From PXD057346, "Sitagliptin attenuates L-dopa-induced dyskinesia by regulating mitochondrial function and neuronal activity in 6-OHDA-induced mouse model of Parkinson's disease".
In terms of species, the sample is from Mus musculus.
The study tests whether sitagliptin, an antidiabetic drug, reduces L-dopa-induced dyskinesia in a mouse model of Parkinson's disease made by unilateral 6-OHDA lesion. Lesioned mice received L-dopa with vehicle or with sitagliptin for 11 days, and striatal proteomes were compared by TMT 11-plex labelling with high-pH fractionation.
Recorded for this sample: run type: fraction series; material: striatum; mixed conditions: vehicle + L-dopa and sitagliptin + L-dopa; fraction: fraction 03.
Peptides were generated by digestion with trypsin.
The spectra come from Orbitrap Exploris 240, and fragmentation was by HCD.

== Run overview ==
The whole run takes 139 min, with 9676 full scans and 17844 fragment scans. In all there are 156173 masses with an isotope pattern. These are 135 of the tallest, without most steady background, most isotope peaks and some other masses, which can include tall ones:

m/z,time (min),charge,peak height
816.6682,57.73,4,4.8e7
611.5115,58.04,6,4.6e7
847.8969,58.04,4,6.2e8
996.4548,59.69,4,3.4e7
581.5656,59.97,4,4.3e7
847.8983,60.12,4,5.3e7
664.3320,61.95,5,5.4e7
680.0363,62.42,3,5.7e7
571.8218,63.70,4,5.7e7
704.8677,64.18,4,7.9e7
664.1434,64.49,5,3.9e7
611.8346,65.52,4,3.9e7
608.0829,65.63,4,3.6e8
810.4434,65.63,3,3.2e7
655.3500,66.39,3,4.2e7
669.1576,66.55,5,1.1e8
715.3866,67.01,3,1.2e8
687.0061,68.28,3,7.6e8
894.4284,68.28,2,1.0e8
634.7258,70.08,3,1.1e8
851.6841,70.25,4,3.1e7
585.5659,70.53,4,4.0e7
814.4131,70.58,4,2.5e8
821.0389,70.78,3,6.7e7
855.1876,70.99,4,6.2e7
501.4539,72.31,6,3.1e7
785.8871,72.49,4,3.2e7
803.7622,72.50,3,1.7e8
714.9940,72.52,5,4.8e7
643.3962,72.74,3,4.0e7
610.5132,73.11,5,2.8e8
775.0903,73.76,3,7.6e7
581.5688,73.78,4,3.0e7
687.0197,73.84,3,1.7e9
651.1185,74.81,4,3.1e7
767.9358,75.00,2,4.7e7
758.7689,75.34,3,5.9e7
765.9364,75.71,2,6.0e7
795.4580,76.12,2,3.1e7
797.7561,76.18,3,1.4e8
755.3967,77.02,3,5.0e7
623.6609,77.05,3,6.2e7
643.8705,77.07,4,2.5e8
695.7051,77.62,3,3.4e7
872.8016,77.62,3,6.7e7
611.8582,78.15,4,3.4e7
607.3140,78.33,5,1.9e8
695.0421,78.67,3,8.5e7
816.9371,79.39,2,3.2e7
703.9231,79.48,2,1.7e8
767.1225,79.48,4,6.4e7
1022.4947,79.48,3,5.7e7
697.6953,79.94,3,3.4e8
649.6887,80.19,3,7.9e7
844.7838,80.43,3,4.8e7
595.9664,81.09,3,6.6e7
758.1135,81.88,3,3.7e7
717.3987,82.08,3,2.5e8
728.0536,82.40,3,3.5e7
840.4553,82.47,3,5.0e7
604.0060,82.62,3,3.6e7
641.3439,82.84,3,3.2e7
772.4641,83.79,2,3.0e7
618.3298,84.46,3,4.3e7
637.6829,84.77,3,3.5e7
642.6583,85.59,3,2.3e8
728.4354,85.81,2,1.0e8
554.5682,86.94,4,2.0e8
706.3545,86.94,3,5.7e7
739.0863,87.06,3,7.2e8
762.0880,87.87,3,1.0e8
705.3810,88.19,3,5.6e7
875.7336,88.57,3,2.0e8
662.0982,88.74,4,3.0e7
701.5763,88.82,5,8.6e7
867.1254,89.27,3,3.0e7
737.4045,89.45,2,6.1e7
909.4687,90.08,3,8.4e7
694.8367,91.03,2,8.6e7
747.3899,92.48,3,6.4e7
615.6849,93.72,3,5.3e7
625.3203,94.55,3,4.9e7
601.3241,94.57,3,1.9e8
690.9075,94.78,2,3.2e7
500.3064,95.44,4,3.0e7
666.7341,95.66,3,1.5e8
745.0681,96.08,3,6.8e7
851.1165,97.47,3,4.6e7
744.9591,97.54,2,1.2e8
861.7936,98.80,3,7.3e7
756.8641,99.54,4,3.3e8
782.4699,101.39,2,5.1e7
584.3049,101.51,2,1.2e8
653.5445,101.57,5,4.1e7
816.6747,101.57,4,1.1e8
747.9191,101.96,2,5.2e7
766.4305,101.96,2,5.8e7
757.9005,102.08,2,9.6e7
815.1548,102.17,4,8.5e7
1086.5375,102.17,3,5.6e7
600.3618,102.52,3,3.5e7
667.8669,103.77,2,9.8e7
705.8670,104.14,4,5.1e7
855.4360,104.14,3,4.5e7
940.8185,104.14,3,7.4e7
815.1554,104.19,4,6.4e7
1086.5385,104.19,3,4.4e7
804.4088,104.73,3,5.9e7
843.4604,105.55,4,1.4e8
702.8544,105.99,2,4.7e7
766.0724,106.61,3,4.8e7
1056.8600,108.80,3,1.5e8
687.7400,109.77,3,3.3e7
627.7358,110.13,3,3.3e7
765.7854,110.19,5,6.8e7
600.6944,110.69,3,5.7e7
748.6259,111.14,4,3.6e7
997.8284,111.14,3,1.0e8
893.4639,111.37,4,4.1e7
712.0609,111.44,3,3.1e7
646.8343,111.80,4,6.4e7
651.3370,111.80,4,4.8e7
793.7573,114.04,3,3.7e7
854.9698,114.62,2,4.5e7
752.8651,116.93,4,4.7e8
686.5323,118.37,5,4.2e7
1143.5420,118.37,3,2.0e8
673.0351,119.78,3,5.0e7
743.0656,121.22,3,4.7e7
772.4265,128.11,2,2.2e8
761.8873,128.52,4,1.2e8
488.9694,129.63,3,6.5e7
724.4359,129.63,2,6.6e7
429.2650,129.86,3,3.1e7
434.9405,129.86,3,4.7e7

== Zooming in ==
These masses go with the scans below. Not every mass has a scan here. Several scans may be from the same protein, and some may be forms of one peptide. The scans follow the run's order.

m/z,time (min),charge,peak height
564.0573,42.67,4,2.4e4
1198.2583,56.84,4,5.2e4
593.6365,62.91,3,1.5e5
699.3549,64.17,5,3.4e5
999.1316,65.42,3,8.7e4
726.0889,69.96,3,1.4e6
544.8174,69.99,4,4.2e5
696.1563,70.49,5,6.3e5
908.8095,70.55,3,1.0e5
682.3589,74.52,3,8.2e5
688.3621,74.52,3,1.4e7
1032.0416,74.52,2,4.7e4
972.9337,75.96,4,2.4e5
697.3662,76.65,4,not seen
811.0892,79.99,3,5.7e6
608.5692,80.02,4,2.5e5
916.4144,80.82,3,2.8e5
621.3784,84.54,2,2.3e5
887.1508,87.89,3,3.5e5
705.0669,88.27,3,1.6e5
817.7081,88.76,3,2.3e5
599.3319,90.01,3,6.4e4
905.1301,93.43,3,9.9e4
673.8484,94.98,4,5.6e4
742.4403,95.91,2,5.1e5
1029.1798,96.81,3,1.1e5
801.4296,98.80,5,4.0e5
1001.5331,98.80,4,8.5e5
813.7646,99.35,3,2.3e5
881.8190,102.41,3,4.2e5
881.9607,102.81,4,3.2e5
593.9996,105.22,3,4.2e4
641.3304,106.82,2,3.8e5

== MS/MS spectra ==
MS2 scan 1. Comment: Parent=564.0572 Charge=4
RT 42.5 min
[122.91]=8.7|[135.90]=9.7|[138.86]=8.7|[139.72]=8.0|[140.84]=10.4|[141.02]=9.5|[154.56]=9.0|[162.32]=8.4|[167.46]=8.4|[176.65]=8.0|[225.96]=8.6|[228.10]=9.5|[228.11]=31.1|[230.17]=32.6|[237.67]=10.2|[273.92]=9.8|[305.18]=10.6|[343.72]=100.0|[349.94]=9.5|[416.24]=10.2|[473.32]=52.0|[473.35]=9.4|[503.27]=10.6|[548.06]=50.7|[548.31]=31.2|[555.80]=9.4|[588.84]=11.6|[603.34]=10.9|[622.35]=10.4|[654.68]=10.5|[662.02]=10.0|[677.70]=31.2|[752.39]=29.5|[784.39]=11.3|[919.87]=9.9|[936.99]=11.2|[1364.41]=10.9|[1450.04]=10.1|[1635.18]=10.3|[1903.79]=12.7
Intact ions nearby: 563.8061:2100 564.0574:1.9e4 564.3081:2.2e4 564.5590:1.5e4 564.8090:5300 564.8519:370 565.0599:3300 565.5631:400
What it could be:
1. (tmt)-WSFM(ox)NK(tmt)PSDGRPK(tmt) - 90%
Interpreted peaks: 473.32 -> y2 | 343.72 -> y4^2 | 416.24 -> b1 | 503.27 -> b2 | 784.39 -> b9^2 | 622.35 -> a3 | 548.06 -> precursor-CH4SO^4 | 230.17 -> intact tag | 548.31 -> precursor-CH4SO^4 isotope

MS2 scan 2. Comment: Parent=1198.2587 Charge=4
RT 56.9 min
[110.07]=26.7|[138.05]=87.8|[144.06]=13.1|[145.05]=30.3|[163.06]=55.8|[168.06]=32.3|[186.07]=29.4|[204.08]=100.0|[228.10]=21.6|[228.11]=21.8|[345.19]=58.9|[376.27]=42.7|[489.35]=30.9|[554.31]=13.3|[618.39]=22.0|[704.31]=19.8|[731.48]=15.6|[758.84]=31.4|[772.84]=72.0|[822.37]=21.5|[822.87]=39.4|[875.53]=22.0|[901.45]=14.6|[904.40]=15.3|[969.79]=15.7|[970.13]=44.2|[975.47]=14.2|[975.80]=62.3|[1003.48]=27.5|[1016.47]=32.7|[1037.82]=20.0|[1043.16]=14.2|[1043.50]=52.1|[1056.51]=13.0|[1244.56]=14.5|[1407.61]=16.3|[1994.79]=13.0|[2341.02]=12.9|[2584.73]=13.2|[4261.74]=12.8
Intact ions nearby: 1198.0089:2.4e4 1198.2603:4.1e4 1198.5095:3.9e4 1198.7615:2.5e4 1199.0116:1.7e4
What it could be: not identified

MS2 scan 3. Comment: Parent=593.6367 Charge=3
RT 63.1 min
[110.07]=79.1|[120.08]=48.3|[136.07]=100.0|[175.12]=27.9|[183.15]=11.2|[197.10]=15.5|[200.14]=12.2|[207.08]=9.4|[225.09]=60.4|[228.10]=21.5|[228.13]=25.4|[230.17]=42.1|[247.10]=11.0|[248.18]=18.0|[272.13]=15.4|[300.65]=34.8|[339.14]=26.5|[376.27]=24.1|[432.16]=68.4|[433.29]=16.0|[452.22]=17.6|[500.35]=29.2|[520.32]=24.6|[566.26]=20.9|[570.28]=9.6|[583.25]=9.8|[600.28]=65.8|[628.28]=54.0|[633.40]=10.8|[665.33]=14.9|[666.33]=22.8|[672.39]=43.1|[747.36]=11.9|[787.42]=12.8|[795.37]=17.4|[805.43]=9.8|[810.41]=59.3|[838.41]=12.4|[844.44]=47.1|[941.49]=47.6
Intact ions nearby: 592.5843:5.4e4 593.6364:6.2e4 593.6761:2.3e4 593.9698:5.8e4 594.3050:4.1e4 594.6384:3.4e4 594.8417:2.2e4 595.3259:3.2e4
What it could be:
1. RDC(cam)PVPLPGDGDLLVR - 99%
Interpreted peaks: 175.12 -> y1 | 500.35 -> y4 | 672.39 -> y6 | 787.42 -> y7 | 844.44 -> y8 | 941.49 -> y9 | 272.13 -> b2 | 432.16 -> b3 | 628.28 -> b5 | 838.41 -> b7 | 600.28 -> a5 | 810.41 -> a7

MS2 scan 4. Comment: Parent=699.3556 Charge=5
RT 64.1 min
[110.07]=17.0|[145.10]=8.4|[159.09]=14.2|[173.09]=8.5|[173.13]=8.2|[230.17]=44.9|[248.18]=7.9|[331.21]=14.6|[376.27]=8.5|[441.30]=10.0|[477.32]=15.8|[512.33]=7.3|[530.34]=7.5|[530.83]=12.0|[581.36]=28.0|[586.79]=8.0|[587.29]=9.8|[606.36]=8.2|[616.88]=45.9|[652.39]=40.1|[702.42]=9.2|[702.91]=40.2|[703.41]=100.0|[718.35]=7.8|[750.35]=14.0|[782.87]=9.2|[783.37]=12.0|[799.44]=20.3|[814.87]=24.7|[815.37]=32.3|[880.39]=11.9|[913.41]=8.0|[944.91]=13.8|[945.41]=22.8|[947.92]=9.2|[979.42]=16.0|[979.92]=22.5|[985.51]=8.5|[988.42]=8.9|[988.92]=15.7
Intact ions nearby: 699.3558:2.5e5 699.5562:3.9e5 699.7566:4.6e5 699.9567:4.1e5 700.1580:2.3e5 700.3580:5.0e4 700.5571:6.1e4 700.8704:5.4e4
What it could be:
1. (tmt)-TPTGNVWM(ox)THEEMESLTAATK(tmt)PETK(tmt) - 99%
Interpreted peaks: 376.27 -> y1 | 477.32 -> y2 | 606.36 -> y3 | 703.41 -> y4 | 530.83 -> y5^2 | 581.36 -> y6^2 | 616.88 -> y7^2 | 652.39 -> y8^2 | 702.91 -> y9^2 | 331.21 -> b1 | 799.44 -> b6 | 985.51 -> b7 | 750.35 -> b11^2 | 814.87 -> b12^2 | 880.39 -> b13^2 | 944.91 -> b14^2 | 988.42 -> b15^2 | 979.42 -> b15-H2O^2 | 979.92 -> b15-NH3^2 | 145.10 -> internal TA-CO | 173.09 -> internal TA | 512.33 -> internal ATK(tmt)-H2O | 530.34 -> internal ATK(tmt) | 110.07 -> Imm-H | 159.09 -> Imm-W | 230.17 -> intact tag | 815.37 -> b12^2 isotope | 945.41 -> b14^2 isotope | 988.92 -> b15^2 isotope

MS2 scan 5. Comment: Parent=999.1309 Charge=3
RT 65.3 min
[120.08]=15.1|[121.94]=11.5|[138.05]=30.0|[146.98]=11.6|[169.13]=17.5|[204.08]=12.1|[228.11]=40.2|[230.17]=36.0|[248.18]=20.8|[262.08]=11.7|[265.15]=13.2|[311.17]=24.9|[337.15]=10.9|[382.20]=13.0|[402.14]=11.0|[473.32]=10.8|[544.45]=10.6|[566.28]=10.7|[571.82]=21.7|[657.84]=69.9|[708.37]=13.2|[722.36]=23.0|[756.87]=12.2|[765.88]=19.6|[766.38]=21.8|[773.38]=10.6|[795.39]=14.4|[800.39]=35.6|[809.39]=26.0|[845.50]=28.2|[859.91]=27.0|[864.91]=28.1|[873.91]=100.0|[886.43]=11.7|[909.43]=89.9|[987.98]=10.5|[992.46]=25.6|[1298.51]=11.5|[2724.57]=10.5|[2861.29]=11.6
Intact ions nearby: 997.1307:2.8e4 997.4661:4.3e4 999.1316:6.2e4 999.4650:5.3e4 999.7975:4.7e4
What it could be:
1. (tmt)-EK(tmt)EPAEGN(deam)ESSEAPSPVNAM(ox)NSFV - 85%
Interpreted peaks: 265.15 -> y2 | 845.50 -> b3 | 571.82 -> b6^2 | 657.84 -> b8^2 | 722.36 -> b9^2 | 765.88 -> b10^2 | 809.39 -> b11^2 | 873.91 -> b12^2 | 909.43 -> b13^2 | 756.87 -> b10-H2O^2 | 800.39 -> b11-H2O^2 | 864.91 -> b12-H2O^2 | 992.46 -> b15-H2O^2 | 2861.29 -> b23-NH3 | 262.08 -> internal M(ox)N | 311.17 -> internal PVN | 382.20 -> internal PVNA | 566.28 -> internal PSPVNA | 120.08 -> Imm-F | 230.17 -> intact tag | 766.38 -> b10^2 isotope

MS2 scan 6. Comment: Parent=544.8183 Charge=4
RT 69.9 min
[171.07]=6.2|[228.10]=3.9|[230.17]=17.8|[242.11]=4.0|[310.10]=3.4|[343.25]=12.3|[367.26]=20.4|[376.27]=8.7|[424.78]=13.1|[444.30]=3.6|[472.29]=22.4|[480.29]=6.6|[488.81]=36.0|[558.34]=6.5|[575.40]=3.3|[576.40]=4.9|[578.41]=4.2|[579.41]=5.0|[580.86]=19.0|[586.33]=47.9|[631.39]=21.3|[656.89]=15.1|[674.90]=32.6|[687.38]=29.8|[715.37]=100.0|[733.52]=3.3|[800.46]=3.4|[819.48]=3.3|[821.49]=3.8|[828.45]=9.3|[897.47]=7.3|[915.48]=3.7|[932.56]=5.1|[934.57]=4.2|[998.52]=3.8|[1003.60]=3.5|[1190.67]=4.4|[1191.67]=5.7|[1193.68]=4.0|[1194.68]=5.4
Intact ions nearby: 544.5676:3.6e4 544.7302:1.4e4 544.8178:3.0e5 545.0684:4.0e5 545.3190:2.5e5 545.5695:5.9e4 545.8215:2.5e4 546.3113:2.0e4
What it could be:
1. (tmt)-LENELSTALQDK(tmt)K(tmt) - 99%
Interpreted peaks: 376.27 -> y1 | 733.52 -> y2 | 367.26 -> y2^2 | 424.78 -> y3^2 | 488.81 -> y4^2 | 580.86 -> y6^2 | 631.39 -> y7^2 | 674.90 -> y8^2 | 343.25 -> b1 | 472.29 -> b2 | 586.33 -> b3 | 715.37 -> b4 | 828.45 -> b5 | 915.48 -> b6 | 480.29 -> y4-NH3^2 | 897.47 -> b6-H2O | 998.52 -> b7-H2O | 444.30 -> a2 | 558.34 -> a3 | 687.38 -> a4 | 800.46 -> a5 | 230.17 -> intact tag

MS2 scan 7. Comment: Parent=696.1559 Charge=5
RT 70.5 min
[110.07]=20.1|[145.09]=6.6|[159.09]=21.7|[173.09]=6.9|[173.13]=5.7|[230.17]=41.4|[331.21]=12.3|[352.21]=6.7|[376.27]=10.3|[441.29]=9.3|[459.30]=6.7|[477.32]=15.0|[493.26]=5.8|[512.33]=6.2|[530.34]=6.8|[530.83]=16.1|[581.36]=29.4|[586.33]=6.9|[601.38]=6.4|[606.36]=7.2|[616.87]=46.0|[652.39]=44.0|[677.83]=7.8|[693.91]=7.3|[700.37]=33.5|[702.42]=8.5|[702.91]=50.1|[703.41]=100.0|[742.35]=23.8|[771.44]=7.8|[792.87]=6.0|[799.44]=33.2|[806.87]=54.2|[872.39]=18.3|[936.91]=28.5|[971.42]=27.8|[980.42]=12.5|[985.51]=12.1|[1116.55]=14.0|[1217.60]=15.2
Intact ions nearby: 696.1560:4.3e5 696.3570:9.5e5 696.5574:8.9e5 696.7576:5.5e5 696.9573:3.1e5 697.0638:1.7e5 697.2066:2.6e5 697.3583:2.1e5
Against scan 4, the neutral mass is about 16.00 Da lighter. Recurring here: scan 4's y2, y3, y4, y5^2, y6^2, y7^2, y8^2 and y9^2. Moved by the same mass, divided by the ion's charge: scan 4's b11^2 to 742.35, b12^2 to 806.87, b13^2 to 872.39, b14^2 to 936.91, b15^2 to 980.42.
What it could be:
1. (tmt)-TPTGNVWMTHEEMESLTAATK(tmt)PETK(tmt) - 99%
Interpreted peaks: 376.27 -> y1 | 477.32 -> y2 | 606.36 -> y3 | 703.41 -> y4 | 352.21 -> y4^2 | 530.83 -> y5^2 | 581.36 -> y6^2 | 616.87 -> y7^2 | 652.39 -> y8^2 | 702.91 -> y9^2 | 331.21 -> b1 | 586.33 -> b4 | 700.37 -> b5 | 799.44 -> b6 | 985.51 -> b7 | 1116.55 -> b8 | 1217.60 -> b9 | 677.83 -> b10^2 | 742.35 -> b11^2 | 806.87 -> b12^2 | 872.39 -> b13^2 | 936.91 -> b14^2 | 980.42 -> b15^2 | 459.30 -> y2-H2O | 693.91 -> y9-H2O^2 | 971.42 -> b15-H2O^2 | 771.44 -> a6 | 145.09 -> internal TA-CO | 173.09 -> internal TA | 512.33 -> internal ATK(tmt)-H2O | 530.34 -> internal ATK(tmt) | 601.38 -> internal AATK(tmt) | 110.07 -> Imm-H | 159.09 -> Imm-W | 230.17 -> intact tag

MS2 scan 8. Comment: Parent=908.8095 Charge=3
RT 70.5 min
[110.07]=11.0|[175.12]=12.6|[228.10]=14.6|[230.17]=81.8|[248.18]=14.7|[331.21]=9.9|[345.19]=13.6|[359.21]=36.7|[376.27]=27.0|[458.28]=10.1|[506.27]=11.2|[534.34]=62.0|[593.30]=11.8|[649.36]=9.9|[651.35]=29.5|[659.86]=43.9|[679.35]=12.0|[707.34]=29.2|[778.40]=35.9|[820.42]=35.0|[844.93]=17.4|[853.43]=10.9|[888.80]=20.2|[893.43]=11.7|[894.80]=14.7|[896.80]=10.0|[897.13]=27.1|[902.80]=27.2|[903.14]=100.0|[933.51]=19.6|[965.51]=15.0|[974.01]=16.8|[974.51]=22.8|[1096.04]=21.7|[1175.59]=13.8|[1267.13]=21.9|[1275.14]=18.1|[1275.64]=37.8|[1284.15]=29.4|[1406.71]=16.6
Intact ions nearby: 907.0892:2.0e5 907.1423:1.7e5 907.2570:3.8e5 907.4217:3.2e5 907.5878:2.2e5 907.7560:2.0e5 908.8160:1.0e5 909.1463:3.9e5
What it could be:
1. (tmt)-EFSNLISLGTDRRLDEDSAK(tmt) - 90%
Interpreted peaks: 376.27 -> y1 | 534.34 -> y3 | 649.36 -> y4 | 778.40 -> y5 | 893.43 -> y6 | 659.86 -> y9^2 | 359.21 -> b1 | 506.27 -> b2 | 593.30 -> b3 | 707.34 -> b4 | 820.42 -> b5 | 933.51 -> b6 | 1406.71 -> b11 | 974.01 -> b15^2 | 1096.04 -> b17^2 | 651.35 -> y9-NH3^2 | 965.51 -> b15-NH3^2 | 331.21 -> a1 | 679.35 -> a4 | 902.80 -> precursor-H2O^3 | 903.14 -> precursor-NH3^3 | 230.17 -> intact tag | 974.51 -> b15^2 isotope

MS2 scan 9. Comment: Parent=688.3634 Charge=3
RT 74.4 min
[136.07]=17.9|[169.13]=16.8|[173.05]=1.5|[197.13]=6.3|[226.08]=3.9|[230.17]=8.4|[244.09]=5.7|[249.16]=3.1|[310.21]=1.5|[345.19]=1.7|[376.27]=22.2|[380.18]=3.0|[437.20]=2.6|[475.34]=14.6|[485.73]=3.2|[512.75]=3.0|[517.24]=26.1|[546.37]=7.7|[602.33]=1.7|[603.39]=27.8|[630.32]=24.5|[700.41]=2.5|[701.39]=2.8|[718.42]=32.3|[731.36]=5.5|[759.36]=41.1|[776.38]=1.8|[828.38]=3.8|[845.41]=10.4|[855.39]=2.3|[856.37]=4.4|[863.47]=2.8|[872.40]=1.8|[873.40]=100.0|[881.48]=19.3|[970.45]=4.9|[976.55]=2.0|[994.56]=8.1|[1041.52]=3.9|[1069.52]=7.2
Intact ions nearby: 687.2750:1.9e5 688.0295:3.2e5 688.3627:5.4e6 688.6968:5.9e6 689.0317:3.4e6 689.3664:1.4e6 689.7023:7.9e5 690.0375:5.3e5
What it could be:
1. (tmt)-DGDLENPVLYN(deam)GAVK(tmt) - 99%
Interpreted peaks: 376.27 -> y1 | 475.34 -> y2 | 546.37 -> y3 | 603.39 -> y4 | 718.42 -> y5 | 881.48 -> y6 | 994.56 -> y7 | 345.19 -> b1 | 517.24 -> b3 | 630.32 -> b4 | 759.36 -> b5 | 873.40 -> b6 | 970.45 -> b7 | 1069.52 -> b8 | 701.39 -> y5-NH3 | 855.39 -> b6-H2O | 856.37 -> b6-NH3 | 602.33 -> a4 | 731.36 -> a5 | 845.41 -> a6 | 1041.52 -> a8 | 169.13 -> internal PV-CO | 173.05 -> internal GD | 197.13 -> internal PV | 226.08 -> internal EN-H2O | 244.09 -> internal EN | 310.21 -> internal PVL | 136.07 -> Imm-Y | 230.17 -> intact tag

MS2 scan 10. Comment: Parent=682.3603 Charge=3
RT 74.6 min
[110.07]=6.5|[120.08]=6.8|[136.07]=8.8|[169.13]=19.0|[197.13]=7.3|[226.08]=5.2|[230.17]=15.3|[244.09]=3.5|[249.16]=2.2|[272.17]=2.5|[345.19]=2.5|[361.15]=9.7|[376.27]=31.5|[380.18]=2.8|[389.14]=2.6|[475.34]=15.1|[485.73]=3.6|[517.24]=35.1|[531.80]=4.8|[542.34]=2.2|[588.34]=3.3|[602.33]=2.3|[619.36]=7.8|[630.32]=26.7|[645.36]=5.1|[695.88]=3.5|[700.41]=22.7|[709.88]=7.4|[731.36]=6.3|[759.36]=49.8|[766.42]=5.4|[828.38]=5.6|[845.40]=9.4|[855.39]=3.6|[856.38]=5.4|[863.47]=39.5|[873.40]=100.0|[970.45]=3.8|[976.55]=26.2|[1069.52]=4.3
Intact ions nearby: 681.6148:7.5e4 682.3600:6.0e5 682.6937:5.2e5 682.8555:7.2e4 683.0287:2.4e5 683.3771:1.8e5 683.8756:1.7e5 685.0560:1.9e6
Relative to scan 9, the neutral mass is about 18.01 Da lighter. Shared peaks include scan 9's b3, b4, b5, b6, b7, b8, y1 and y2. Moved by the same mass: that scan's y5 to 700.41, y6 to 863.47, y7 to 976.55.
What it could be:
1. (tmt)-DGDLENPVLYN(-nh3)GAVK(tmt) - 70%
Interpreted peaks: 376.27 -> y1 | 475.34 -> y2 | 700.41 -> y5 | 863.47 -> y6 | 976.55 -> y7 | 345.19 -> b1 | 517.24 -> b3 | 630.32 -> b4 | 759.36 -> b5 | 873.40 -> b6 | 970.45 -> b7 | 1069.52 -> b8 | 855.39 -> b6-H2O | 856.38 -> b6-NH3 | 602.33 -> a4 | 731.36 -> a5 | 845.40 -> a6 | 169.13 -> internal PV-CO | 197.13 -> internal PV | 226.08 -> internal N(-nh3)GA | 244.09 -> internal EN | 389.14 -> internal YN(-nh3)GA | 136.07 -> Imm-Y | 230.17 -> intact tag

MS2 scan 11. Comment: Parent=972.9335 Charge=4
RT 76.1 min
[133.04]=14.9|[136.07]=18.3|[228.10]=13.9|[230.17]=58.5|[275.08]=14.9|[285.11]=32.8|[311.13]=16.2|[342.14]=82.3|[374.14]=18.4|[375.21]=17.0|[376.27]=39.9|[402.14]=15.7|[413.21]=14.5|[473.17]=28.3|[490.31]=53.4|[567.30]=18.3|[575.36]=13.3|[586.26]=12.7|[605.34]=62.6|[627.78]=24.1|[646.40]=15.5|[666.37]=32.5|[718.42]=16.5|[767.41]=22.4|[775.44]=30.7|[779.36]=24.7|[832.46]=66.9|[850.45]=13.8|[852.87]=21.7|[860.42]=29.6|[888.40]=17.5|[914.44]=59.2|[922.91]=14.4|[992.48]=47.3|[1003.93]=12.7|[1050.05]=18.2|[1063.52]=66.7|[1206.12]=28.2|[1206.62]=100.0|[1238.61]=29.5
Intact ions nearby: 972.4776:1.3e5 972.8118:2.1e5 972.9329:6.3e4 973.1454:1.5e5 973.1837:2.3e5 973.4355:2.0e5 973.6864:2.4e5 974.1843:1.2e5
What it could be:
1. (tmt)-EHAVTM(ox)PC(cam)TWVM(ox)AC(cam)AYAPSGC(cam)AIAC(cam)GGLDNK(tmt) - 99%
Interpreted peaks: 376.27 -> y1 | 490.31 -> y2 | 605.34 -> y3 | 718.42 -> y4 | 775.44 -> y5 | 832.46 -> y6 | 992.48 -> y7 | 1063.52 -> y8 | 567.30 -> b3 | 666.37 -> b4 | 767.41 -> b5 | 914.44 -> b6 | 586.26 -> b8^2 | 779.36 -> b11^2 | 852.87 -> b12^2 | 888.40 -> b13^2 | 1003.93 -> b15^2 | 375.21 -> b5-H2O^2 | 850.45 -> b6-CH4SO | 627.78 -> b9-H2O^2 | 275.08 -> internal C(cam)GG | 402.14 -> internal PSGC(cam) | 473.17 -> internal PSGC(cam)A | 133.04 -> Imm-C(cam) | 136.07 -> Imm-Y | 230.17 -> intact tag

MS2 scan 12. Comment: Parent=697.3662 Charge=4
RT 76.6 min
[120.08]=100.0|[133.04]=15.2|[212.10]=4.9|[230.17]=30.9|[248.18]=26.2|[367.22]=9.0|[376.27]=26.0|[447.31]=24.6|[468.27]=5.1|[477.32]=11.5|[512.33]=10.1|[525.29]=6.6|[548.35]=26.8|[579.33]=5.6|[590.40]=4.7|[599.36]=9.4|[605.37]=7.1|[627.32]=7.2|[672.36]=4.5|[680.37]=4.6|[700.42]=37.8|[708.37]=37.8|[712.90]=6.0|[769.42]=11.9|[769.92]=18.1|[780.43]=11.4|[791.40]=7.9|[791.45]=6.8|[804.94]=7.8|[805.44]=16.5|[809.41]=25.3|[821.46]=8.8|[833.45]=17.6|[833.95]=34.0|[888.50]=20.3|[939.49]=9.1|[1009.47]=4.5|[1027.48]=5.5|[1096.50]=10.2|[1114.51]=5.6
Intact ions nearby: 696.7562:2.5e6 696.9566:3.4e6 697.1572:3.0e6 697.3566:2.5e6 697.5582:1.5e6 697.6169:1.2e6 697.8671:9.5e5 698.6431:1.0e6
What it could be:
1. (tmt)-TFTETMSSLC(cam)PGK(tmt)PWQTK(tmt) - 99%
Interpreted peaks: 376.27 -> y1 | 477.32 -> y2 | 605.37 -> y3 | 791.45 -> y4 | 888.50 -> y5 | 700.42 -> y8^2 | 780.43 -> y9^2 | 579.33 -> b3 | 809.41 -> b5 | 1027.48 -> b7 | 1114.51 -> b8 | 791.40 -> b5-H2O | 1009.47 -> b7-H2O | 1096.50 -> b8-H2O | 512.33 -> internal PGK(tmt) | 672.36 -> internal C(cam)PGK(tmt) | 120.08 -> Imm-F | 133.04 -> Imm-C(cam) | 230.17 -> intact tag

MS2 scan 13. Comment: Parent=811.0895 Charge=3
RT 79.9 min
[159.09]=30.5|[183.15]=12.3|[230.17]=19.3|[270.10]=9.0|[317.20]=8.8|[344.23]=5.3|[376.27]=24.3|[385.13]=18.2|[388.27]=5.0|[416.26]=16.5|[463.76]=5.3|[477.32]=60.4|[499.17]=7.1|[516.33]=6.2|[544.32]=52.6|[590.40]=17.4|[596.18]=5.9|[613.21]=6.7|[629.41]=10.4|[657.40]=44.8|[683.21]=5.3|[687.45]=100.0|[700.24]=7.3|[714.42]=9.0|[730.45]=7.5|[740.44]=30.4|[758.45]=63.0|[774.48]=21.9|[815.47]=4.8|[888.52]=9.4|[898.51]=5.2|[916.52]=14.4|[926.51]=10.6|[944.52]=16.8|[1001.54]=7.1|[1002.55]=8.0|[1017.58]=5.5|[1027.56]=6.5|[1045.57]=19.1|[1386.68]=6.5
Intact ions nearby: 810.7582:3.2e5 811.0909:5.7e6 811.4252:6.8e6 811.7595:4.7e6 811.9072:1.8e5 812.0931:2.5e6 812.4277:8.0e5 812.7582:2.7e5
What it could be:
1. (tmt)-SVQLTWTPGDDNNSPITK(tmt) - 99%
Interpreted peaks: 376.27 -> y1 | 477.32 -> y2 | 590.40 -> y3 | 687.45 -> y4 | 344.23 -> y4^2 | 774.48 -> y5 | 888.52 -> y6 | 1002.55 -> y7 | 1386.68 -> y11 | 317.20 -> b1 | 416.26 -> b2 | 544.32 -> b3 | 657.40 -> b4 | 758.45 -> b5 | 944.52 -> b6 | 1045.57 -> b7 | 740.44 -> b5-H2O | 926.51 -> b6-H2O | 1027.56 -> b7-H2O | 388.27 -> a2 | 516.33 -> a3 | 629.41 -> a4 | 730.45 -> a5 | 916.52 -> a6 | 1017.58 -> a7 | 270.10 -> internal PGD | 385.13 -> internal PGDD | 499.17 -> internal PGDDN | 613.21 -> internal PGDDNN | 159.09 -> Imm-W | 230.17 -> intact tag

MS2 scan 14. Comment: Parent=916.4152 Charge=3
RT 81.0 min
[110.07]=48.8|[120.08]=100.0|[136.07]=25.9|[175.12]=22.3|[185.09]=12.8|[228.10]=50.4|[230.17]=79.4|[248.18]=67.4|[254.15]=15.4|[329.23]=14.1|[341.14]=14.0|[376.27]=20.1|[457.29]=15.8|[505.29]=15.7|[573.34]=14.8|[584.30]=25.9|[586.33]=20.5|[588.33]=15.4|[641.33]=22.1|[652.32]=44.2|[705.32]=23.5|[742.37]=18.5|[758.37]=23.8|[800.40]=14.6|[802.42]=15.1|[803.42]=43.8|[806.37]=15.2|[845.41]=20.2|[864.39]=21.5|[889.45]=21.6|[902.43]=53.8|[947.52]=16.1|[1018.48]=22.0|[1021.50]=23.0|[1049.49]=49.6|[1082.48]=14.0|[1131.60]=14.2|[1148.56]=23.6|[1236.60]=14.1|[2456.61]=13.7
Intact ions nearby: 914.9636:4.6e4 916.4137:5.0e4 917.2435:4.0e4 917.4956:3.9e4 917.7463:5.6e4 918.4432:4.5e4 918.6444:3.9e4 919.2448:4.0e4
What it could be:
1. (tmt)-VGAEGDSGFVSSEDVFETGPAM(ox)ASR - 90%
Interpreted peaks: 175.12 -> y1 | 705.32 -> y7 | 806.37 -> y8 | 1082.48 -> y10 | 329.23 -> b1 | 457.29 -> b3 | 586.33 -> b4 | 758.37 -> b6 | 845.41 -> b7 | 902.43 -> b8 | 1049.49 -> b9 | 1148.56 -> b10 | 584.30 -> y6-CH4SO | 641.33 -> y7-CH4SO | 742.37 -> y8-CH4SO | 1018.48 -> y10-CH4SO | 1021.50 -> a9 | 120.08 -> Imm-F | 230.17 -> intact tag

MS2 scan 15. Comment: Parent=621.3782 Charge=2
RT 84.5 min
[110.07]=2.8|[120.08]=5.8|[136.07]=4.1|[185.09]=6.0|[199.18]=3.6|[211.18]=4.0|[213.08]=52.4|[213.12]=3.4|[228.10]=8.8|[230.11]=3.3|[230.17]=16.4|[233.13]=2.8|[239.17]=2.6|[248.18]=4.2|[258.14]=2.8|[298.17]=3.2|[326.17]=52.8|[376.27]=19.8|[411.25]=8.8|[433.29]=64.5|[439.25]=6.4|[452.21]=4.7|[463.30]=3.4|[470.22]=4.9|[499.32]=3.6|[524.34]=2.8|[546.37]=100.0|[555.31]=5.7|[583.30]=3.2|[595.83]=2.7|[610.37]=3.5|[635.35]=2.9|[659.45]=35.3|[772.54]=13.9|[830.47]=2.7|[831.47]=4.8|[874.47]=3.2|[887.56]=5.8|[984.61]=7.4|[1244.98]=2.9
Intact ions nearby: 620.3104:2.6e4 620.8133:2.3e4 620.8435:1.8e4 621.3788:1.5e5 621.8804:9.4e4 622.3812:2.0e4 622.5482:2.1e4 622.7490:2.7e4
What it could be:
1. SGLPDLILGK(tmt) - 99%
Interpreted peaks: 376.27 -> y1 | 433.29 -> y2 | 546.37 -> y3 | 659.45 -> y4 | 772.54 -> y5 | 887.56 -> y6 | 984.61 -> y7 | 258.14 -> b3 | 470.22 -> b5 | 583.30 -> b6 | 452.21 -> b5-H2O | 555.31 -> a6 | 185.09 -> internal PD-CO | 213.08 -> internal PD | 326.17 -> internal LPD | 439.25 -> internal LPDL | 230.17 -> intact tag

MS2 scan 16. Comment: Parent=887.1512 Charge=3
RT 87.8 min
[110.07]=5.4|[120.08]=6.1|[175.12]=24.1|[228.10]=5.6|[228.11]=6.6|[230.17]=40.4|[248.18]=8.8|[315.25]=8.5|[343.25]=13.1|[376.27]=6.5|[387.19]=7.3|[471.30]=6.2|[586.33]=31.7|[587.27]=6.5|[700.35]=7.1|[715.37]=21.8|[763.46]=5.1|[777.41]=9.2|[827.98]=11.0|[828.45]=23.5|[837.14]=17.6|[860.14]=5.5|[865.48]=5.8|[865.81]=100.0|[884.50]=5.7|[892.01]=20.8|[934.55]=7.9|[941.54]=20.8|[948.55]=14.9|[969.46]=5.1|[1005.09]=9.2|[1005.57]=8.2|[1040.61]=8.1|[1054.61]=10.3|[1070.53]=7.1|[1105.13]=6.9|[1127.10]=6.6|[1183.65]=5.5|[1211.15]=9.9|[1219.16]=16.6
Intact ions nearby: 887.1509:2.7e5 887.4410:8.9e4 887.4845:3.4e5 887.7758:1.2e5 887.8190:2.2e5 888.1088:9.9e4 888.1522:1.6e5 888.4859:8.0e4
What it could be:
1. (tmt)-LQDELLLNK(tmt)EQLLAEM(ox)ER - 99%
Interpreted peaks: 175.12 -> y1 | 343.25 -> b1 | 471.30 -> b2 | 586.33 -> b3 | 715.37 -> b4 | 828.45 -> b5 | 941.54 -> b6 | 1054.61 -> b7 | 763.46 -> b9^2 | 827.98 -> b10^2 | 892.01 -> b11^2 | 948.55 -> b12^2 | 1005.09 -> b13^2 | 1040.61 -> b14^2 | 1105.13 -> b15^2 | 387.19 -> y3-CH4SO | 587.27 -> y5-CH4SO | 700.35 -> y6-CH4SO | 1070.53 -> y9-CH4SO | 315.25 -> a1 | 865.81 -> precursor-CH4SO^3 | 230.17 -> intact tag

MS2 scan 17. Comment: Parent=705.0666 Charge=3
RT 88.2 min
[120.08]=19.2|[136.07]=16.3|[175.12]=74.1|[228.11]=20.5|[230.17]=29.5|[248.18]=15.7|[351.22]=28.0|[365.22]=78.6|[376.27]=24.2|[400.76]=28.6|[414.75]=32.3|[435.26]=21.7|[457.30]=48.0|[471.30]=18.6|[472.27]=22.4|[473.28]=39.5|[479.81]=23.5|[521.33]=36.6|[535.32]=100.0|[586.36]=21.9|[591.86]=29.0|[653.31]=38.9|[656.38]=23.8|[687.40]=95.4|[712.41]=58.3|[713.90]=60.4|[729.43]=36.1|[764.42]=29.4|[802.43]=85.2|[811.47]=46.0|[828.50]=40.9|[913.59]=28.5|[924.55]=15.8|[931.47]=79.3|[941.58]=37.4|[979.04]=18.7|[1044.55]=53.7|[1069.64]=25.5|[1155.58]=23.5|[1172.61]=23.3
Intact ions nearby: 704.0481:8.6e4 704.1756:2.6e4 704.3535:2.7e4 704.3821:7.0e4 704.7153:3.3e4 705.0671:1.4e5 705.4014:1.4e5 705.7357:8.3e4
What it could be:
1. (tmt)-LRTEVIQLEDTLAQVR - 99%
Interpreted peaks: 175.12 -> y1 | 473.28 -> y4 | 586.36 -> y5 | 687.40 -> y6 | 802.43 -> y7 | 931.47 -> y8 | 1044.55 -> y9 | 1172.61 -> y10 | 729.43 -> b4 | 365.22 -> b4^2 | 828.50 -> b5 | 414.75 -> b5^2 | 941.58 -> b6 | 471.30 -> b6^2 | 1069.64 -> b7 | 535.32 -> b7^2 | 591.86 -> b8^2 | 656.38 -> b9^2 | 713.90 -> b10^2 | 764.42 -> b11^2 | 1155.58 -> y10-NH3 | 712.41 -> b4-NH3 | 811.47 -> b5-NH3 | 924.55 -> b6-NH3 | 913.59 -> a6 | 230.17 -> intact tag

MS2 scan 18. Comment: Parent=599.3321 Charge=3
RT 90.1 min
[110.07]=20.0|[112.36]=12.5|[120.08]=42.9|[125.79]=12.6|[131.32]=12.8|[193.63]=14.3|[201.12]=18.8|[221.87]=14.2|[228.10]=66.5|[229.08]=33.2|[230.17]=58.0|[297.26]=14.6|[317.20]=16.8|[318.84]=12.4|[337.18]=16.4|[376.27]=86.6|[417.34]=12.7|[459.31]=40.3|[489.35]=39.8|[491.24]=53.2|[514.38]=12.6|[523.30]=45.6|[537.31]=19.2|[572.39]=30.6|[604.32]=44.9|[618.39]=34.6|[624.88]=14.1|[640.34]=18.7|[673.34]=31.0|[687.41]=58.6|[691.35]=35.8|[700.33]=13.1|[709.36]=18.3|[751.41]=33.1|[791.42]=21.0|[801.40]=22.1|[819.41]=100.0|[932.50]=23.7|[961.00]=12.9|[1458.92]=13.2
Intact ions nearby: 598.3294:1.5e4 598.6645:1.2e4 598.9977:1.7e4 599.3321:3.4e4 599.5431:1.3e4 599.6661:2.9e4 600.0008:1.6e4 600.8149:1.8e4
What it could be:
1. (tmt)-TC(cam)LSQLLDIM(ox)K(tmt) - 99%
Interpreted peaks: 376.27 -> y1 | 523.30 -> y2 | 751.41 -> y4 | 491.24 -> b2 | 604.32 -> b3 | 691.35 -> b4 | 819.41 -> b5 | 932.50 -> b6 | 459.31 -> y2-CH4SO | 572.39 -> y3-CH4SO | 687.41 -> y4-CH4SO | 673.34 -> b4-H2O | 801.40 -> b5-H2O | 791.42 -> a5 | 230.17 -> intact tag

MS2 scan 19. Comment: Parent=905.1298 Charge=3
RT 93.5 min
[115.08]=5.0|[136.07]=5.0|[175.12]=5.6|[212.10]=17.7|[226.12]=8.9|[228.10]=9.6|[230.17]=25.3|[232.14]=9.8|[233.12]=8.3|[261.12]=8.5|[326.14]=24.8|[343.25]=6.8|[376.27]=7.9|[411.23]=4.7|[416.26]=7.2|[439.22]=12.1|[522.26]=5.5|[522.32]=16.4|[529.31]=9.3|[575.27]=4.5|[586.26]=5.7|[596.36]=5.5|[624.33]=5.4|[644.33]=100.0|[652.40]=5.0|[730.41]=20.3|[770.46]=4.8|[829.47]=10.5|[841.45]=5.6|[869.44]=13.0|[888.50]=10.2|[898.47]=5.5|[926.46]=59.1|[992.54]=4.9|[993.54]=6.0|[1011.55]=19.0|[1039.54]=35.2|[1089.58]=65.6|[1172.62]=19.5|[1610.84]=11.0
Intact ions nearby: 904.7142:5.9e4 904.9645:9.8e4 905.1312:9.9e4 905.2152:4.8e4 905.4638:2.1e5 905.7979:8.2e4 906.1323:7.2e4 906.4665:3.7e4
What it could be:
1. (tmt)-IGEDPQGIPNNLM(ox)PYVSQVAIGR - 99%
Interpreted peaks: 175.12 -> y1 | 232.14 -> y2 | 416.26 -> y4 | 730.41 -> y7 | 829.47 -> y8 | 992.54 -> y9 | 1089.58 -> y10 | 343.25 -> b1 | 529.31 -> b3 | 644.33 -> b4 | 869.44 -> b6 | 926.46 -> b7 | 1039.54 -> b8 | 1172.62 -> y11-CH4SO | 1610.84 -> y15-CH4SO | 841.45 -> a6 | 898.47 -> a7 | 1011.55 -> a8 | 212.10 -> internal PN | 226.12 -> internal PQ | 233.12 -> internal PY-CO | 261.12 -> internal PY | 326.14 -> internal PNN | 439.22 -> internal IPNN | 575.27 -> internal PYVSQ | 586.26 -> internal PNNLM(ox) | 136.07 -> Imm-Y | 230.17 -> intact tag | 993.54 -> y9 isotope

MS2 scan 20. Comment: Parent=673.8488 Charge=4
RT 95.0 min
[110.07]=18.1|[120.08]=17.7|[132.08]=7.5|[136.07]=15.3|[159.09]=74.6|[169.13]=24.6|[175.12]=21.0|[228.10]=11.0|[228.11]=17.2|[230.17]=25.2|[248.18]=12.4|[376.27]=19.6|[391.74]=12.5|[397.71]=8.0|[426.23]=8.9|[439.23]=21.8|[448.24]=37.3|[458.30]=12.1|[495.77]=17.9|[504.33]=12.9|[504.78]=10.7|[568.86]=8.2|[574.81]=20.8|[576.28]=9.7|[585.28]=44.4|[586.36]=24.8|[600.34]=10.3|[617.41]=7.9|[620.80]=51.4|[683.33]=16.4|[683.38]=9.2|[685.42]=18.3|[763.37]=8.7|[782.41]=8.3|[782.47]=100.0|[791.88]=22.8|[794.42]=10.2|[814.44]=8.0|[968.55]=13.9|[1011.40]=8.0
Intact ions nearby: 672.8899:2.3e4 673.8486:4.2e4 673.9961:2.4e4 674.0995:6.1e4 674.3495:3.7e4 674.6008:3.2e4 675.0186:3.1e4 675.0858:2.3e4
What it could be: unidentified

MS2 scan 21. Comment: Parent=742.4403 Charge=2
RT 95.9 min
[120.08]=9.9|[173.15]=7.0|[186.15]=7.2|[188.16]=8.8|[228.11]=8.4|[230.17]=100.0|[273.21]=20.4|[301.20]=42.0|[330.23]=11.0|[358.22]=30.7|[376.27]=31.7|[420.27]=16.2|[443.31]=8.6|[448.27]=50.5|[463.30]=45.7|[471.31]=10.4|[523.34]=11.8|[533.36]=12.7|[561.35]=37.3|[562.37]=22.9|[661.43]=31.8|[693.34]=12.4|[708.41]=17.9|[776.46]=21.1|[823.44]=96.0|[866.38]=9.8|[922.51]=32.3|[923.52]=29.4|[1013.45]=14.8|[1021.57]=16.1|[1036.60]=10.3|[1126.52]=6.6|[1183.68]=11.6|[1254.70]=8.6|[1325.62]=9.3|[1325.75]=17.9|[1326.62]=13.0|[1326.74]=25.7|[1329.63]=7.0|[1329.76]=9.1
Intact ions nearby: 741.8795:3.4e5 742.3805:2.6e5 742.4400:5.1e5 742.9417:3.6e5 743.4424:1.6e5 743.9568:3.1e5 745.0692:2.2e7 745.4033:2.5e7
What it could be:
1. (tmt)-AFLFDVVSK(tmt) - 99%
Interpreted peaks: 376.27 -> y1 | 463.30 -> y2 | 562.37 -> y3 | 661.43 -> y4 | 776.46 -> y5 | 923.52 -> y6 | 1036.60 -> y7 | 1183.68 -> y8 | 301.20 -> b1 | 448.27 -> b2 | 561.35 -> b3 | 708.41 -> b4 | 823.44 -> b5 | 922.51 -> b6 | 1021.57 -> b7 | 273.21 -> a1 | 420.27 -> a2 | 533.36 -> a3 | 120.08 -> Imm-F | 230.17 -> intact tag

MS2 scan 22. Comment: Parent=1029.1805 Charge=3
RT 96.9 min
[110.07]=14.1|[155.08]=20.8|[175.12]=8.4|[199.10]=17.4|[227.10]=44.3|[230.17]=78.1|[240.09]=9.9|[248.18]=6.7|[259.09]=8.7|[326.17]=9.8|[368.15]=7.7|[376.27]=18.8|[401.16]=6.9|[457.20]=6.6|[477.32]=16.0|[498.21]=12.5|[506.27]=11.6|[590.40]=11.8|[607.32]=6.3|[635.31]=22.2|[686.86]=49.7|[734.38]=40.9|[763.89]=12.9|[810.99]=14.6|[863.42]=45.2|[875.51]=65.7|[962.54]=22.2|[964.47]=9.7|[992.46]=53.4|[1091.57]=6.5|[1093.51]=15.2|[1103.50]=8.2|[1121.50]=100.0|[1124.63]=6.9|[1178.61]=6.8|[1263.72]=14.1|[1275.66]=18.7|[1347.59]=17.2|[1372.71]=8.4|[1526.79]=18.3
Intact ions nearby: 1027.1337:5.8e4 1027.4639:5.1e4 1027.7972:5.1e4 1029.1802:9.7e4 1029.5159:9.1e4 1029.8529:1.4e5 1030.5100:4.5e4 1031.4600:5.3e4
What it could be:
1. (tmt)-FEEVEEEPEVIPGPPSESPGMLTK(tmt) - 99%
Interpreted peaks: 376.27 -> y1 | 477.32 -> y2 | 590.40 -> y3 | 875.51 -> y6 | 962.54 -> y7 | 1091.57 -> y8 | 1178.61 -> y9 | 1275.66 -> y10 | 1372.71 -> y11 | 686.86 -> y11^2 | 1526.79 -> y13 | 763.89 -> y13^2 | 506.27 -> b2 | 635.31 -> b3 | 734.38 -> b4 | 863.42 -> b5 | 992.46 -> b6 | 1121.50 -> b7 | 1347.59 -> b9 | 1103.50 -> b7-H2O | 607.32 -> a3 | 964.47 -> a6 | 1093.51 -> a7 | 155.08 -> internal PG | 199.10 -> internal EP-CO | 227.10 -> internal EP | 259.09 -> internal EE | 326.17 -> internal PEV | 401.16 -> internal PSES | 498.21 -> internal PPSES | 230.17 -> intact tag

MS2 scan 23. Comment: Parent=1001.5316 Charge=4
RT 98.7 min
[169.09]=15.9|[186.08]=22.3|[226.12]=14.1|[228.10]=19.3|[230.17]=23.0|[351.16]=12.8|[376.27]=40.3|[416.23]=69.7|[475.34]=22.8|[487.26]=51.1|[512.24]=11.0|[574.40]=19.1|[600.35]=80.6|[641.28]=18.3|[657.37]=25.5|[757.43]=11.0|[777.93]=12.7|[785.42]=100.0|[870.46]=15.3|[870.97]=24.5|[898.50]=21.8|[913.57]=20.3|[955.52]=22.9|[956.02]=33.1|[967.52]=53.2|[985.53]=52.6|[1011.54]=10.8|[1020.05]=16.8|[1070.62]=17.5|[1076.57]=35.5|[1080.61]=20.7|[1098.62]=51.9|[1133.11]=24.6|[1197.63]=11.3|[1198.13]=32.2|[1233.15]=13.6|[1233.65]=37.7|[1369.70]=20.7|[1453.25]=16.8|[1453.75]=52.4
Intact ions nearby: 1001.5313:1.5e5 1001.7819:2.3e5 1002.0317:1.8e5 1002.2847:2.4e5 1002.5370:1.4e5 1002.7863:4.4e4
What it could be:
1. (tmt)-AN(deam)AIGQISLPAGSQAEINQGLWNSGPREPEIVVK(tmt) - 98%
Interpreted peaks: 376.27 -> y1 | 475.34 -> y2 | 574.40 -> y3 | 913.57 -> y6 | 955.52 -> y15^2 | 1076.57 -> y17^2 | 1133.11 -> y18^2 | 1197.63 -> y19^2 | 1233.15 -> y20^2 | 1453.25 -> y25^2 | 416.23 -> b2 | 487.26 -> b3 | 600.35 -> b4 | 657.37 -> b5 | 785.42 -> b6 | 898.50 -> b7 | 985.53 -> b8 | 1098.62 -> b9 | 967.52 -> b8-H2O | 1080.61 -> b9-H2O | 757.43 -> a6 | 1070.62 -> a9 | 169.09 -> internal PA | 186.08 -> internal GQ | 226.12 -> internal PAG | 512.24 -> internal REPE | 230.17 -> intact tag | 956.02 -> y15^2 isotope | 1233.65 -> y20^2 isotope | 1453.75 -> y25^2 isotope

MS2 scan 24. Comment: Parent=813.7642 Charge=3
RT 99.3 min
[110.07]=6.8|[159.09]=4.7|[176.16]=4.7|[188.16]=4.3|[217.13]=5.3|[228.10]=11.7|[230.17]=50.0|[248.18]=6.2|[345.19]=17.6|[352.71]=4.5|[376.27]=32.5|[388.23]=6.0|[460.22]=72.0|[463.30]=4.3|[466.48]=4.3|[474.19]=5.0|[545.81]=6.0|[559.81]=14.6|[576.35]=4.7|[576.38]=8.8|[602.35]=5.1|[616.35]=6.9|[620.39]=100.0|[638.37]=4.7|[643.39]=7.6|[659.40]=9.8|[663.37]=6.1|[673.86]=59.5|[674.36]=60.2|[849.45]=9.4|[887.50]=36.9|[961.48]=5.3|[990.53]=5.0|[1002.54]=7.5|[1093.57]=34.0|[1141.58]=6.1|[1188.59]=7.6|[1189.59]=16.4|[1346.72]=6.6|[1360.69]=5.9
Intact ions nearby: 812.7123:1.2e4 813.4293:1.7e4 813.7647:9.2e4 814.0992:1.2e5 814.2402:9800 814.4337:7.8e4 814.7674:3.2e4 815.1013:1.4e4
What it could be:
1. (tmt)-DDPFGK(tmt)IDPFGGDPFK(tmt) - 99%
Interpreted peaks: 376.27 -> y1 | 620.39 -> y3 | 849.45 -> y6 | 1093.57 -> y8 | 990.53 -> y14^2 | 345.19 -> b1 | 460.22 -> b2 | 559.81 -> b6^2 | 616.35 -> b7^2 | 1346.72 -> b8 | 673.86 -> b8^2 | 474.19 -> internal PFGGD | 643.39 -> internal GK(tmt)ID | 659.40 -> internal PFGK(tmt) | 887.50 -> internal PFGK(tmt)ID | 230.17 -> intact tag | 674.36 -> b8^2 isotope

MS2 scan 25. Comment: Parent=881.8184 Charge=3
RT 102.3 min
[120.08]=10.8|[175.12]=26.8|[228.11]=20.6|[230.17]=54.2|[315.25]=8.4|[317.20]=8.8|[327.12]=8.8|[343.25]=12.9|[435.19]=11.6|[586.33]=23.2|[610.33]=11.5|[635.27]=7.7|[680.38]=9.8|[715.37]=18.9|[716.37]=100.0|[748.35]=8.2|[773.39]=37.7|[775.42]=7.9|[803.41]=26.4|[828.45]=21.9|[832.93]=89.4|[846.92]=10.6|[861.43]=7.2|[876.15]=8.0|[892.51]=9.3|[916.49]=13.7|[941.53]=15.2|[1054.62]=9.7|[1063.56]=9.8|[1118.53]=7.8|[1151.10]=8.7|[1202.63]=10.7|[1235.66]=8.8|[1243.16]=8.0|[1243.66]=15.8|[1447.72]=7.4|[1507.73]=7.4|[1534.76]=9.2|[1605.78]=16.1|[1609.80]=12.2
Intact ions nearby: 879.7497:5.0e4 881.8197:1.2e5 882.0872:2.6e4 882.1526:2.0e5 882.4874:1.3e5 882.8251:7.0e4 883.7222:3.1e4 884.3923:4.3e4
Compared with scan 16, this peptide measures about 16.00 Da lighter. Shared peaks include scan 16's b1, b3, b4, b5, b6, b7 and y1.
What it could be:
1. (tmt)-LQDELLLNK(tmt)EQLLAEMER - 99%
Interpreted peaks: 175.12 -> y1 | 435.19 -> y3 | 635.27 -> y5 | 748.35 -> y6 | 861.43 -> y7 | 1118.53 -> y9 | 1151.10 -> y17^2 | 343.25 -> b1 | 586.33 -> b3 | 715.37 -> b4 | 828.45 -> b5 | 941.53 -> b6 | 1054.62 -> b7 | 315.25 -> a1 | 876.15 -> precursor-NH3^3 | 230.17 -> intact tag

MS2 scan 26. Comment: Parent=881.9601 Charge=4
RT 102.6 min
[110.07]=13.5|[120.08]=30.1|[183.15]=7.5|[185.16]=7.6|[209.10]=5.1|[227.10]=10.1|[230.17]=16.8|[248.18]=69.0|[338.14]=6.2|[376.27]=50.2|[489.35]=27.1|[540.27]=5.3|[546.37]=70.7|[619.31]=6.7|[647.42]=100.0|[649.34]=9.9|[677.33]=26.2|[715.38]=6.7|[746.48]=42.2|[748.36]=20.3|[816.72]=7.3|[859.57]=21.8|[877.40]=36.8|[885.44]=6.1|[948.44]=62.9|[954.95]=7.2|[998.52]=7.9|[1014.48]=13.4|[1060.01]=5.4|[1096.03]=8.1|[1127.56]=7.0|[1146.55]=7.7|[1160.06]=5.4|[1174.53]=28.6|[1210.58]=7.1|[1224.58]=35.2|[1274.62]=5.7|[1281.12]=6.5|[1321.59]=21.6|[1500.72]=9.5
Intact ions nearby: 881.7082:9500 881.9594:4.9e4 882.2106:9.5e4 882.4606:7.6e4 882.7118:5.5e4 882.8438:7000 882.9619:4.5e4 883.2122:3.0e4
What it could be:
1. (tmt)-STNNC(cam)AHIFLRLETDVK(tmt)PVTC(cam)SM(ox)K(tmt) - 75%
Interpreted peaks: 376.27 -> y1 | 998.52 -> y21^3 | 877.40 -> b6 | 1014.48 -> b7 | 1127.56 -> b8 | 1274.62 -> b9 | 110.07 -> Imm-H | 120.08 -> Imm-F

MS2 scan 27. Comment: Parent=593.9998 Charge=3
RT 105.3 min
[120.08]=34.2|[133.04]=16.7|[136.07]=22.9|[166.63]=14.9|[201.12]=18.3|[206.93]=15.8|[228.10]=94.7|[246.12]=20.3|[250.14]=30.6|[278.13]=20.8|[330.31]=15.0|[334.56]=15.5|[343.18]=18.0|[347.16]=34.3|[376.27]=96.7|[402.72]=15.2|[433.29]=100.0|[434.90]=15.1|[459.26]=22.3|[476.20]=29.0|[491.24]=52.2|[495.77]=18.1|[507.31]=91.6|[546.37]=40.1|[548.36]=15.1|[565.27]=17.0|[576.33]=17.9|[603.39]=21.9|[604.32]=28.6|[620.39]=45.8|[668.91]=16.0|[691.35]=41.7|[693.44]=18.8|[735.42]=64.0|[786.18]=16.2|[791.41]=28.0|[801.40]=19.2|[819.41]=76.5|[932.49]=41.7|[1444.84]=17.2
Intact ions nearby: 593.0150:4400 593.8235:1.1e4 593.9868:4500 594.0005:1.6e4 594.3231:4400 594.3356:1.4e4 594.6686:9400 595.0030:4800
Compared with scan 18, this peptide measures about 16.00 Da lighter. Shared peaks include scan 18's b2, b3, b4, b5, b6 and y1. Shifted by that mass: that scan's y2 to 507.31, y4 to 735.42.
What it could be:
1. (tmt)-TC(cam)LSQLLDIMK(tmt) - 99%
Interpreted peaks: 376.27 -> y1 | 507.31 -> y2 | 620.39 -> y3 | 735.42 -> y4 | 491.24 -> b2 | 604.32 -> b3 | 691.35 -> b4 | 819.41 -> b5 | 932.49 -> b6 | 801.40 -> b5-H2O | 576.33 -> a3 | 791.41 -> a5 | 201.12 -> internal LS | 133.04 -> Imm-C(cam)

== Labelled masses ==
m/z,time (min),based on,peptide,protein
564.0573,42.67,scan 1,(tmt)-WSFM(ox)NK(tmt)PSDGRPK(tmt),Ndufv1
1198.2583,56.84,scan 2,no label,-
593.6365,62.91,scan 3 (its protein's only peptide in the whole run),RDC(cam)PVPLPGDGDLLVR,Ptgr3 (rests on one peptide)
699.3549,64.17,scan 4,(tmt)-TPTGNVWM(ox)THEEMESLTAATK(tmt)PETK(tmt),Ppfia3
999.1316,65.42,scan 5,(tmt)-EK(tmt)EPAEGN(deam)ESSEAPSPVNAM(ox)NSFV,Nrcam
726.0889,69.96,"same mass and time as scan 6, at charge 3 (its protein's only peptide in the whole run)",(tmt)-LENELSTALQDK(tmt)K(tmt),Numa1 (rests on one peptide)
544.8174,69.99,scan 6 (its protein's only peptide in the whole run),(tmt)-LENELSTALQDK(tmt)K(tmt),Numa1 (rests on one peptide)
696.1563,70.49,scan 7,(tmt)-TPTGNVWMTHEEMESLTAATK(tmt)PETK(tmt),Ppfia3
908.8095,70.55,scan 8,(tmt)-EFSNLISLGTDRRLDEDSAK(tmt),Ppfia3
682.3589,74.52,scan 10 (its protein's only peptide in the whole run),(tmt)-DGDLENPVLYN(-nh3)GAVK(tmt) (uncertain),"Erp29, if the peptide is right (rests on one peptide)"
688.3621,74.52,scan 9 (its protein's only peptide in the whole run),(tmt)-DGDLENPVLYN(deam)GAVK(tmt),Erp29 (rests on one peptide)
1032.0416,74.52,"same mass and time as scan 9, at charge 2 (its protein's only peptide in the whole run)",(tmt)-DGDLENPVLYN(deam)GAVK(tmt),Erp29 (rests on one peptide)
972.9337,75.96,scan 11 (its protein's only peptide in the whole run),(tmt)-EHAVTM(ox)PC(cam)TWVM(ox)AC(cam)AYAPSGC(cam)AIAC(cam)GGLDNK(tmt),Gnb5 (rests on one peptide)
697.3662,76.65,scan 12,(tmt)-TFTETMSSLC(cam)PGK(tmt)PWQTK(tmt),Myg1
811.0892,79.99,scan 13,(tmt)-SVQLTWTPGDDNNSPITK(tmt),Nrcam
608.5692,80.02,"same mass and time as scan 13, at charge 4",(tmt)-SVQLTWTPGDDNNSPITK(tmt),Nrcam
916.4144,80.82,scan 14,(tmt)-VGAEGDSGFVSSEDVFETGPAM(ox)ASR,Nrcam
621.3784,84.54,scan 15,SGLPDLILGK(tmt),Eps15
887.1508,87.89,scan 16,(tmt)-LQDELLLNK(tmt)EQLLAEM(ox)ER,Ppfia3
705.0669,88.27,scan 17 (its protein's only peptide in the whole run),(tmt)-LRTEVIQLEDTLAQVR,Rnf20 (or a close relative) (rests on one peptide)
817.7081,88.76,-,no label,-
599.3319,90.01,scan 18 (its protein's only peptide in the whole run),(tmt)-TC(cam)LSQLLDIM(ox)K(tmt),Ccnh (rests on one peptide)
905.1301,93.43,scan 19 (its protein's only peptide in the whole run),(tmt)-IGEDPQGIPNNLM(ox)PYVSQVAIGR,Gale (rests on one peptide)
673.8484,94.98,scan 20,no label,-
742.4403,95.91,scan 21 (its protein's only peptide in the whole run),(tmt)-AFLFDVVSK(tmt),Rragc (or a close relative) (rests on one peptide)
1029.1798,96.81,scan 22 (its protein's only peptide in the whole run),(tmt)-FEEVEEEPEVIPGPPSESPGMLTK(tmt),Prpf3 (rests on one peptide)
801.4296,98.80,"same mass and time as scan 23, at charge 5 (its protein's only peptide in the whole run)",(tmt)-AN(deam)AIGQISLPAGSQAEINQGLWNSGPREPEIVVK(tmt),Gprin3 (rests on one peptide)
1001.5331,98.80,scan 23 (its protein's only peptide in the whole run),(tmt)-AN(deam)AIGQISLPAGSQAEINQGLWNSGPREPEIVVK(tmt),Gprin3 (rests on one peptide)
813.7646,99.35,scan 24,(tmt)-DDPFGK(tmt)IDPFGGDPFK(tmt),Eps15
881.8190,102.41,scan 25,(tmt)-LQDELLLNK(tmt)EQLLAEMER,Ppfia3
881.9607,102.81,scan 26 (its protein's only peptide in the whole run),(tmt)-STNNC(cam)AHIFLRLETDVK(tmt)PVTC(cam)SM(ox)K(tmt) (uncertain),"Tmem156, if the peptide is right (rests on one peptide)"
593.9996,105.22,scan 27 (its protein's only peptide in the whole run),(tmt)-TC(cam)LSQLLDIMK(tmt),Ccnh (rests on one peptide)
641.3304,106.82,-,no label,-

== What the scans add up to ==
- Scans 4, 7, 8, 16 and 25: 3 peptides of Liprin-alpha-3 (Ppfia3, P60469). These scans cover residues 472-489, 915-939 and 1103-1122 of its 1194 residues.
- Scans 5, 13 and 14: 3 peptides of Neuronal cell adhesion molecule (Nrcam, Q810U4). These scans cover residues 656-673, 1088-1112 and 1233-1256 of its 1256 residues.
- Scans 15 and 24: 2 peptides of Epidermal growth factor receptor substrate 15 (Eps15, P42567). These scans cover residues 46-55 and 633-648 of its 897 residues.